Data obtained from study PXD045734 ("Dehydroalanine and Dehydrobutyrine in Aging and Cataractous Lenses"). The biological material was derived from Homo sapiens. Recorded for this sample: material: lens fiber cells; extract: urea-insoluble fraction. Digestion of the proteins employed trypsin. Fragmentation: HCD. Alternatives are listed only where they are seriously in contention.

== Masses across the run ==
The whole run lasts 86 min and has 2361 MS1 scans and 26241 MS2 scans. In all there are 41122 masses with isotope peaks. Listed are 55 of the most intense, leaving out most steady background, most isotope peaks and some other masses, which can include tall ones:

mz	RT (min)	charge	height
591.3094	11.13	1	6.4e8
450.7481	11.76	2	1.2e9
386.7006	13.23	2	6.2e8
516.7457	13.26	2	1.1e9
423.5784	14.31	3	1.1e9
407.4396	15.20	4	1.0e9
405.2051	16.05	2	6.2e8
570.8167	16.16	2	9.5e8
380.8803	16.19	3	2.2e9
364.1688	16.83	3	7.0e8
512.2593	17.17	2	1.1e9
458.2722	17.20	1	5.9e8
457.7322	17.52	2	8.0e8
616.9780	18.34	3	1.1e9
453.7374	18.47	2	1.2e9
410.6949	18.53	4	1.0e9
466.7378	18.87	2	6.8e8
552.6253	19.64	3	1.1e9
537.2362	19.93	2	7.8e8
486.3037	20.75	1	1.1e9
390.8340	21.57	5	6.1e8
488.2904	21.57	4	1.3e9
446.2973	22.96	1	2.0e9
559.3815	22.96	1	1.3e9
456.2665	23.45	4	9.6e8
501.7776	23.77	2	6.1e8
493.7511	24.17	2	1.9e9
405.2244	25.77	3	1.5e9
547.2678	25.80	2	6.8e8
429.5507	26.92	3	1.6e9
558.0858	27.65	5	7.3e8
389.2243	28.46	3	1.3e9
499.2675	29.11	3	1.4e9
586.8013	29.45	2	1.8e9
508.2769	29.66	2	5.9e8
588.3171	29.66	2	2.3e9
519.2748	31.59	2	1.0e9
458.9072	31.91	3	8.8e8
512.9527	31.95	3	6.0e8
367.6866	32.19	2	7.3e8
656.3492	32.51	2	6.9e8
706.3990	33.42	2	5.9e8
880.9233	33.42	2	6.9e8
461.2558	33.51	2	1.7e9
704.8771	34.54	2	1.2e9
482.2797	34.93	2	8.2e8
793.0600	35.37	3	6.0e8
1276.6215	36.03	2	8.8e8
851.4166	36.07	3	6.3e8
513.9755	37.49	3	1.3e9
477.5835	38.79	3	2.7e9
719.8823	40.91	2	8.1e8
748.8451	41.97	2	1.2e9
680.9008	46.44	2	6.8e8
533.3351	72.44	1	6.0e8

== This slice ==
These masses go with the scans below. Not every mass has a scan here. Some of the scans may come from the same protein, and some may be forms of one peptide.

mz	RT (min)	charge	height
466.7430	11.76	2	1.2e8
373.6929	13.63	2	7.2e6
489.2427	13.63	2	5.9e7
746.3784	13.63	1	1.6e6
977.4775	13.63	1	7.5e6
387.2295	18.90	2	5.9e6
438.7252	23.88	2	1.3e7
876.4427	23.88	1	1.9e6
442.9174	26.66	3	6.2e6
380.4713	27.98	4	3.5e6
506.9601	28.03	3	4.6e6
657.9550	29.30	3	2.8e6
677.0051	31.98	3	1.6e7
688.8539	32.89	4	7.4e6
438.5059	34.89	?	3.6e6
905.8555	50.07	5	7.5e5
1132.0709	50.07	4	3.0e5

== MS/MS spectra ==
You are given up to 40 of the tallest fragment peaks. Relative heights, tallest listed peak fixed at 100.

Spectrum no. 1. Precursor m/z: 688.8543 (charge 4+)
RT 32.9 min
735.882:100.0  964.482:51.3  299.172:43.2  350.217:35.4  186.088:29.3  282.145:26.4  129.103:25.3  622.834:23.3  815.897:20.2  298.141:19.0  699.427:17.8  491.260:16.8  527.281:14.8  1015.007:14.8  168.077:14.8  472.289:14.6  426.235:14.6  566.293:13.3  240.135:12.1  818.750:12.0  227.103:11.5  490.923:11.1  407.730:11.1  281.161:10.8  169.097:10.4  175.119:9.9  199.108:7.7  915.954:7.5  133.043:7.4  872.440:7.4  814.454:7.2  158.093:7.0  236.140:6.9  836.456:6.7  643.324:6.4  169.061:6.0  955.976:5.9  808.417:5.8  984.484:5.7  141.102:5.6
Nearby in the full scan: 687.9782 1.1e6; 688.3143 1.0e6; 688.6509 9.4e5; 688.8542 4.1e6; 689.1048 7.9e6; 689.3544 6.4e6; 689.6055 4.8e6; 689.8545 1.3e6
ID: QGLPAEKTPSLC[+57.0215]PELTTDDARPLSR
Estimated confidence: high, 99%
Alternatives: none found
From: Gap junction alpha-8 protein (GJA8, P48165)
Ions assigned:
y13++: 735.882
y17++: 964.482
b3+: 299.172
y6++: 350.217
b2+: 186.088
b3-NH3+: 282.145
y11++: 622.834
y14++: 815.897
int PAE: 298.141
y6+: 699.427
y13+++ isotope: 491.260
int PAEKT: 527.281
y18++: 1015.007
b2-H2O+: 168.077
y4+: 472.289
int PAEK: 426.235
y10++: 566.293
y22+++: 818.750
int PE: 227.103
y13+++: 490.923
y7++: 407.730
b3-H2O+: 281.161
int PA: 169.097
y1+: 175.119
int TP: 199.108
y16++: 915.954
imm C(cam): 133.043
y15++: 872.440
y7+: 814.454
a2+: 158.093
y17+++: 643.324
b2-NH3+: 169.061
y17-NH3++: 955.976
b8-NH3+: 808.417
int PA-CO: 141.102

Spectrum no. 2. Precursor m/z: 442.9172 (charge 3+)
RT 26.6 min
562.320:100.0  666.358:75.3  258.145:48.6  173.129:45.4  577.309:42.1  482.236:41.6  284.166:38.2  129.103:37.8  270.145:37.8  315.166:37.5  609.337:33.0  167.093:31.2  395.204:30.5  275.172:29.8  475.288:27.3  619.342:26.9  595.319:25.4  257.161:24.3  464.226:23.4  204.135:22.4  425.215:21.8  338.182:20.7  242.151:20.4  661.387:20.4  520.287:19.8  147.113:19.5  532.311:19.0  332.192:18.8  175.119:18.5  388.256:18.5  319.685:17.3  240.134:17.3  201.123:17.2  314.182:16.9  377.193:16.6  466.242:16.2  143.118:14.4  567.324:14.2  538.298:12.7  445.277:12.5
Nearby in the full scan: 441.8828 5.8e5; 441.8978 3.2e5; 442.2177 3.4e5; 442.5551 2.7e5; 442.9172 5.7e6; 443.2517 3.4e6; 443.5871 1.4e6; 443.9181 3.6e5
ID: SLH[+57.0215]SIAVSSIQK
Estimated confidence: low, 60%
Alternatives: [+57.0215]-SLHSIAVSSIQK (very low, 10%)
Localization is not certain.
From: Gap junction alpha-8 protein (GJA8, P48165), if the peptide is right
Ions assigned for the first candidate:
y5+: 562.320
b6+: 666.358
y2-NH3+: 258.145
a2+: 173.129
b5-H2O+: 577.309
b4+: 482.236
y1-H2O+: 129.103
b3+: 395.204
y2+: 275.172
y4+: 475.288
b5+: 595.319
y2-H2O+: 257.161
b4-H2O+: 464.226
int IQ: 242.151
y6+: 661.387
y1+: 147.113
y3+: 388.256
b2+: 201.123
b3-H2O+: 377.193
int H[+57.0215]SIA: 466.242
a5+: 567.324

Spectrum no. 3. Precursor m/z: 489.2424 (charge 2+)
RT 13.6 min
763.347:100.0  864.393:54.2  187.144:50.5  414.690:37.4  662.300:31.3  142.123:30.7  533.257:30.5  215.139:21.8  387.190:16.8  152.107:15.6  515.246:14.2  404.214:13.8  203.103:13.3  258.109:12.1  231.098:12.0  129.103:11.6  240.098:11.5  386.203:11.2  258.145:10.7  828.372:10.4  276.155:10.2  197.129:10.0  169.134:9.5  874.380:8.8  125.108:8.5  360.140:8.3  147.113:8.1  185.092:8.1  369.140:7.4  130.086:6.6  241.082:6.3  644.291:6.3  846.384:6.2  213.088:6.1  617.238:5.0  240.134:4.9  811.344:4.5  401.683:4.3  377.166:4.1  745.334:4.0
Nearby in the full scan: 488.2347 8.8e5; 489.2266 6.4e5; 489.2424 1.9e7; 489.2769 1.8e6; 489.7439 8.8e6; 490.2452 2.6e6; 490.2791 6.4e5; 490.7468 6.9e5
ID: LTTEEQEK
Estimated confidence: high, 99%
Alternatives: none found
From: Gap junction alpha-8 protein (GJA8, P48165)
Ions assigned:
y6+: 763.347
y7+: 864.393
a2+: 187.144
y5+: 662.300
y4+: 533.257
b2+: 215.139
y3-NH3+: 387.190
y4-H2O+: 515.246
y3+: 404.214
int TT: 203.103
int EQ: 258.109
int TE: 231.098
y1-H2O+: 129.103
int EQ-H2O: 240.098
y3-H2O+: 386.203
y2-H2O+: 258.145
y2+: 276.155
b2-H2O+: 197.129
int TEE: 360.140
y1+: 147.113
int TT-H2O: 185.092
y1-NH3+: 130.086
y5-H2O+: 644.291
y7-H2O+: 846.384
int TE-H2O: 213.088
y6-H2O+: 745.334

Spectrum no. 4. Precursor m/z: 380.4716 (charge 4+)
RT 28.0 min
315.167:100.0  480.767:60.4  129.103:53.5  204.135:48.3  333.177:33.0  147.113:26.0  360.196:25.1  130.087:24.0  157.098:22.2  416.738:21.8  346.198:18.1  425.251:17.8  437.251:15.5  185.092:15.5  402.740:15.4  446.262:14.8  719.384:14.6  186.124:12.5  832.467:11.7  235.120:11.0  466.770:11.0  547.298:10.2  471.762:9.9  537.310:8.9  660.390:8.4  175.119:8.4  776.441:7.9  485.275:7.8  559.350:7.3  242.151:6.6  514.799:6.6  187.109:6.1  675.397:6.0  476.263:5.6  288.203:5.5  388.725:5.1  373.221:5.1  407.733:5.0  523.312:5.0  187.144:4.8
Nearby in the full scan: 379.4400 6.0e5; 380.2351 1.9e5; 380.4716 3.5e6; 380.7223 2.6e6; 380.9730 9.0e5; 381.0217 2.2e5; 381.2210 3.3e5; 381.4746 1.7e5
ID: SPTKAPHLQLIEGK
Estimated confidence: high, 99%
Alternatives: none found
From: Band 4.1-like protein 2 (EPB41L2, O43491)
Ions assigned:
y3-H2O+: 315.167
b9++: 480.767
y1-H2O+: 129.103
y2+: 204.135
y3+: 333.177
y1+: 147.113
b7++: 360.196
y1-NH3+: 130.087
a2+: 157.098
b8++: 416.738
b2+: 185.092
y4+: 446.262
b7+: 719.384
y2-H2O+: 186.124
b8+: 832.467
int PH: 235.120
b9-H2O++: 471.762
b10++: 537.310
b5+: 485.275
y5+: 559.350
int LQ: 242.151
y2-NH3+: 187.109
int PHLQ: 476.263
b8-H2O++: 407.733

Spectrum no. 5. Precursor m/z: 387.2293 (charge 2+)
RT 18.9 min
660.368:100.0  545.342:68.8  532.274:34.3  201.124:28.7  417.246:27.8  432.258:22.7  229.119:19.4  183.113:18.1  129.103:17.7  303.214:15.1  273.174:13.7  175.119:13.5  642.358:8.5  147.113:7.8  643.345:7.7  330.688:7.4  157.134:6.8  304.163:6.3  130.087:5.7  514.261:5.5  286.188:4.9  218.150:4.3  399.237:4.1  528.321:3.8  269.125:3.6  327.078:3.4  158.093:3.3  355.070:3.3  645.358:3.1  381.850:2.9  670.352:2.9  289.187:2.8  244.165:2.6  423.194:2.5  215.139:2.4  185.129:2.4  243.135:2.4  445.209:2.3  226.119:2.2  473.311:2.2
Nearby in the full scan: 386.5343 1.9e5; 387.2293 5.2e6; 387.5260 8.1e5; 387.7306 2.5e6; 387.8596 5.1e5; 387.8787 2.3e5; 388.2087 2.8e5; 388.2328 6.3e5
ID: LKDQAAK
Estimated confidence: high, 99%
Alternatives: none found
From: Transcriptional enhancer factor TEF-3 (TEAD4, Q15561)
Ions assigned:
y6+: 660.368
y5+: 532.274
y2-NH3+: 201.124
y4+: 417.246
y1-H2O+: 129.103
y6-H2O+: 642.358
y1+: 147.113
y6-NH3+: 643.345
y6++: 330.688
y1-NH3+: 130.087
y5-H2O+: 514.261
y2+: 218.150
y4-H2O+: 399.237
y3+: 289.187

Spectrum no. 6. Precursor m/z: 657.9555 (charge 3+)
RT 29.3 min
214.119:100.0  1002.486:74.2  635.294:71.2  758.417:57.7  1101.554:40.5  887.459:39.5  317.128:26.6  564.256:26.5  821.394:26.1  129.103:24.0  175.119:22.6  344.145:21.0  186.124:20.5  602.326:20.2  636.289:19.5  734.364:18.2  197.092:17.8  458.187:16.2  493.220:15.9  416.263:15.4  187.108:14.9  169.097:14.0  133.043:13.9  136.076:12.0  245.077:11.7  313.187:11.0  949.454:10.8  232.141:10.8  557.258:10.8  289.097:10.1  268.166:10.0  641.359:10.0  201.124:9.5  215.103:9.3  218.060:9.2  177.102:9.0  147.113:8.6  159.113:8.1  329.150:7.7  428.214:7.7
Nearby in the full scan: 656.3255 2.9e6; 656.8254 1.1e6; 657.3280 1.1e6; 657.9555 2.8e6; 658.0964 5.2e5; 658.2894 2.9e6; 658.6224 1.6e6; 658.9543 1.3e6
ID: C[+57.0215]GVMASSGLC[+57.0215]QSVAASC[+57.0215]AR
Estimated confidence: high, 99%
Alternatives: none found
From: Microfibrillar-associated protein 2 (MFAP2, P55001)
Ions assigned:
y6+: 635.294
b3+: 317.128
y5+: 564.256
y8+: 821.394
y1+: 175.119
y7+: 734.364
y4+: 493.220
a1+: 133.043
y9+: 949.454
b2+: 218.060

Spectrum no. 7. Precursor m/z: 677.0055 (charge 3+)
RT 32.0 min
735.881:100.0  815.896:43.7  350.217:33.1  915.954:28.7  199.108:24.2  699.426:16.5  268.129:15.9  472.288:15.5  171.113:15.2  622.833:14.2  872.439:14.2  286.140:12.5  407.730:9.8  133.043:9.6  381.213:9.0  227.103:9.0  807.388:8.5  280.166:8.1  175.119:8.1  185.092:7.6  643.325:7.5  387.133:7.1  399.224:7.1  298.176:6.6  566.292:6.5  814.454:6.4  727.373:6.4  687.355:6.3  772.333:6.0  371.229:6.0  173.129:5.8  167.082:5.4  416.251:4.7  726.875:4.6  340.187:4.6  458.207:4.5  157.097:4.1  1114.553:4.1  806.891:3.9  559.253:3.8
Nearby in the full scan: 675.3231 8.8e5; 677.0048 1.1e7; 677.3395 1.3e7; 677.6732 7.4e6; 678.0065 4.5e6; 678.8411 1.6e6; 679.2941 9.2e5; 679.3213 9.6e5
Against scan 1, the neutral mass is about 723.39 Da lighter. Recurring here: scan 1's y7++, y10++, y11++, y13++, y14++, y15++, y16++ and y17+++.
ID: TPSLC[+57.0215]PELTTDDARPLSR
Estimated confidence: high, 99%
Alternatives: none found
From: Gap junction alpha-8 protein (GJA8, P48165)
Ions assigned:
y13++: 735.881
y14++: 815.896
y6++: 350.217
y16++: 915.954
b2+: 199.108
y6+: 699.426
b3-H2O+: 268.129
y4+: 472.288
a2+: 171.113
y11++: 622.833
y15++: 872.439
b3+: 286.140
y7++: 407.730
imm C(cam): 133.043
b4-H2O+: 381.213
int PE: 227.103
y14-NH3++: 807.388
int PSL-H2O: 280.166
y1+: 175.119
int PS: 185.092
y17+++: 643.325
int C[+57.0215]PE: 387.133
b4+: 399.224
int PSL: 298.176
y10++: 566.292
y7+: 814.454
y13-NH3++: 727.373
y12++: 687.355
a4+: 371.229
int PS-H2O: 167.082
y13-H2O++: 726.875
int PEL: 340.187
int PSLC[+57.0215]: 458.207
int PS-CO: 157.097
y10-NH3+: 1114.553
y14-H2O++: 806.891
b5+: 559.253

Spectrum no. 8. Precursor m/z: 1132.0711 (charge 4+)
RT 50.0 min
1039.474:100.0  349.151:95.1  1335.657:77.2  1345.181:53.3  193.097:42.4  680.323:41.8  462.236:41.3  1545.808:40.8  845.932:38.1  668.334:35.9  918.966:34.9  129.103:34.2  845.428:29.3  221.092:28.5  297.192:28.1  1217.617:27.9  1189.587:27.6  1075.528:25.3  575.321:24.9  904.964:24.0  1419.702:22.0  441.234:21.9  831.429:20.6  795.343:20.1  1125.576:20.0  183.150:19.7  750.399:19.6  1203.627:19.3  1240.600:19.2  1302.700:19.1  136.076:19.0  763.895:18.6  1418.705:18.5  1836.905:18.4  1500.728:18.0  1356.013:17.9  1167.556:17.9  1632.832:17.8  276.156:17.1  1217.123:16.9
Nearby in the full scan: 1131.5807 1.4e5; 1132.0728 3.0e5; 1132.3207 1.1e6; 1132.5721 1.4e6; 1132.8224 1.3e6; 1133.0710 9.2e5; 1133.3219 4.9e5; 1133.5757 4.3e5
ID: GYQLLEEEKIVSHYFPLTEVGMVETSPLPAKPFN[+0.9840]QFEEK
Estimated confidence: fairly high, 90%
Alternatives: GYQLLEEEKIVSHYFPLTEVGMVETSPLPAKPFNQ[+0.9840]FEEK (very low, 5%)
Localization is not certain.
From: Gap junction alpha-8 protein (GJA8, P48165)
Ions assigned for the first candidate:
y8+: 1039.474
b3+: 349.151
y11+: 1335.657
y24++: 1345.181
a2+: 193.097
y5+: 680.323
b4+: 462.236
y13+: 1545.808
b14++ isotope: 845.932
y11++: 668.334
b15++: 918.966
y1-H2O+: 129.103
b14++: 845.428
b2+: 221.092
int PAK: 297.192
b21++ isotope: 1217.617
y21++: 1189.587
y19++: 1075.528
b5+: 575.321
int PLTE: 441.234
y6+: 795.343
b10+: 1203.627
b11+: 1302.700
imm Y: 136.076
b13++: 763.895
y25++: 1418.705
b15+: 1836.905
y9+: 1167.556
y14+: 1632.832
y2+: 276.156
b21++: 1217.123

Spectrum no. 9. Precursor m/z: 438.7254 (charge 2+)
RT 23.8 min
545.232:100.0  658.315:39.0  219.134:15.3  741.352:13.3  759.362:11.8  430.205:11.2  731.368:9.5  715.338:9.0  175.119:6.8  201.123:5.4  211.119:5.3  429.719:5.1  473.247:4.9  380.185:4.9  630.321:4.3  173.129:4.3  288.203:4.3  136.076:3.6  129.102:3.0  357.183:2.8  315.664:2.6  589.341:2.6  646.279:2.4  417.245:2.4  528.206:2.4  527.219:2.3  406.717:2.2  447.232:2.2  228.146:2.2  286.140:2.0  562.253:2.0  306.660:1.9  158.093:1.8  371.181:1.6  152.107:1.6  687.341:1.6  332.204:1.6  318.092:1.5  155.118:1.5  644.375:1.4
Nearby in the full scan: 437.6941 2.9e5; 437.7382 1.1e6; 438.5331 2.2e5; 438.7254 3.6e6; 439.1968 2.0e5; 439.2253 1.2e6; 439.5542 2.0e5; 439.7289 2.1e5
ID: ARSDDLTV
Estimated confidence: high, 99%
Alternatives: none found
From: Gap junction alpha-8 protein (GJA8, P48165)
Ions assigned:
b5+: 545.232
b6+: 658.315
y2+: 219.134
b7-H2O+: 741.352
b7+: 759.362
b4+: 430.205
a7+: 731.368
y2-H2O+: 201.123
b2-NH3+: 211.119
precursor-H2O++: 429.719
b7++: 380.185
a6+: 630.321
b5-NH3+: 528.206
b5-H2O+: 527.219
b2+: 228.146
b7-H2O++: 371.181
int SDD: 318.092

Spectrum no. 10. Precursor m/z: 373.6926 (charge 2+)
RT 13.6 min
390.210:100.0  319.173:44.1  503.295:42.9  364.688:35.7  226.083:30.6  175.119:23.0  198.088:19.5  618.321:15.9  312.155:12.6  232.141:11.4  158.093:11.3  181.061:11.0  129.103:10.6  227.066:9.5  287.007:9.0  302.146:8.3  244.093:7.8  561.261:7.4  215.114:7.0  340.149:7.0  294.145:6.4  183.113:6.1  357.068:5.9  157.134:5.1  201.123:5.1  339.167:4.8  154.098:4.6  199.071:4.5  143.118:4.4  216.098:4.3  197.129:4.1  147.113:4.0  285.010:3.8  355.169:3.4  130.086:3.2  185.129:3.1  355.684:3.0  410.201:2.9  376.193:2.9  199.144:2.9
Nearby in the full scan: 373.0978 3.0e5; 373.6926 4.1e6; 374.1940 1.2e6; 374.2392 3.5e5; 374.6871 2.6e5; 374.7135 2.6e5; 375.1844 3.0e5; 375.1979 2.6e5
ID: QDIASGR
Estimated confidence: high, 99%
Alternatives: none found
From: Band 4.1-like protein 2 (EPB41L2, O43491)
Ions assigned:
y4+: 390.210
y3+: 319.173
y5+: 503.295
precursor-H2O++: 364.688
b2-H2O+: 226.083
y1+: 175.119
y6+: 618.321
y2+: 232.141
y1-NH3+: 158.093
b2-NH3+: 227.066
y3-NH3+: 302.146
b2+: 244.093
y2-NH3+: 215.114
b3-NH3+: 340.149
int IA-CO: 157.134
b3-H2O+: 339.167
a2+: 216.098
int IA: 185.129
b4-H2O+: 410.201

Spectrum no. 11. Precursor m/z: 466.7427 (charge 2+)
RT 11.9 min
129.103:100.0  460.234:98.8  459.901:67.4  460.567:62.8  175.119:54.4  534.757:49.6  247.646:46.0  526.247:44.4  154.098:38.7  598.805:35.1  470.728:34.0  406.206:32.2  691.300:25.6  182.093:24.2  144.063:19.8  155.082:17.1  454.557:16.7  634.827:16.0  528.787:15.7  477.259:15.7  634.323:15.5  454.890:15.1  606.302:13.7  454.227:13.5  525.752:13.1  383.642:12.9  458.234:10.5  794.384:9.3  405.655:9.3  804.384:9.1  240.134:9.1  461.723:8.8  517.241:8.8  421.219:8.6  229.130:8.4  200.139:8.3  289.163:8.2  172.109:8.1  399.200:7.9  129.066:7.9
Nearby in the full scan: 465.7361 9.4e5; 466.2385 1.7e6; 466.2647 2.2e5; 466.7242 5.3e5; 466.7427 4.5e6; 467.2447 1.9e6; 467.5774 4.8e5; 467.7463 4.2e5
ID: KLSEADNR
Estimated confidence: medium, 70%
Alternatives: none found
From: Translocon-associated protein subunit gamma (SSR3, Q9UNL2), if the peptide is right
Ions assigned:
y1+: 175.119
y6+: 691.300
precursor-NH3++: 458.234
y7+: 804.384
y2+: 289.163

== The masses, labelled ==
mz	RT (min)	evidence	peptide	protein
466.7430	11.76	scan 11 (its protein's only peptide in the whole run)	KLSEADNR (uncertain)	SSR3, if the peptide is right (rests on one peptide)
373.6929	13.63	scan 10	QDIASGR	EPB41L2
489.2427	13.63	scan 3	LTTEEQEK	GJA8
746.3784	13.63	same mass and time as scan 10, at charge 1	QDIASGR	EPB41L2
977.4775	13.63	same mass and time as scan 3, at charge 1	LTTEEQEK	GJA8
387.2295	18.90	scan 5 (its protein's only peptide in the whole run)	LKDQAAK	TEAD4 (rests on one peptide)
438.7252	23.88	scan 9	ARSDDLTV	GJA8
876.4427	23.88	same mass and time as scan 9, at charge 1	ARSDDLTV	GJA8
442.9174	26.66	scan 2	SLH[+57.0215]SIAVSSIQK (uncertain)	GJA8, if the peptide is right
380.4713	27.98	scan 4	SPTKAPHLQLIEGK	EPB41L2
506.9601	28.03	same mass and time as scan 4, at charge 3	SPTKAPHLQLIEGK	EPB41L2
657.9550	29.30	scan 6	C[+57.0215]GVMASSGLC[+57.0215]QSVAASC[+57.0215]AR	MFAP2
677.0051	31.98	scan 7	TPSLC[+57.0215]PELTTDDARPLSR	GJA8
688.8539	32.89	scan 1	QGLPAEKTPSLC[+57.0215]PELTTDDARPLSR	GJA8
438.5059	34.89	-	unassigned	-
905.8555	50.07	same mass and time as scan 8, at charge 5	GYQLLEEEKIVSHYFPLTEVGMVETSPLPAKPFN[+0.9840]QFEEK (site uncertain)	GJA8
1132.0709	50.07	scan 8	GYQLLEEEKIVSHYFPLTEVGMVETSPLPAKPFN[+0.9840]QFEEK (site uncertain)	GJA8

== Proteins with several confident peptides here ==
- Scans 1, 3, 7, 8 and 9: 5 peptides of Gap junction alpha-8 protein (GJA8, P48165). These scans cover residues 265-303, 356-363, 394-418 and 426-433 of its 433 residues. Scan 2 may belong here too.
- Scans 4 and 10: 2 peptides of Band 4.1-like protein 2 (EPB41L2, O43491). These scans cover residues 319-325 and 598-611 of its 1005 residues.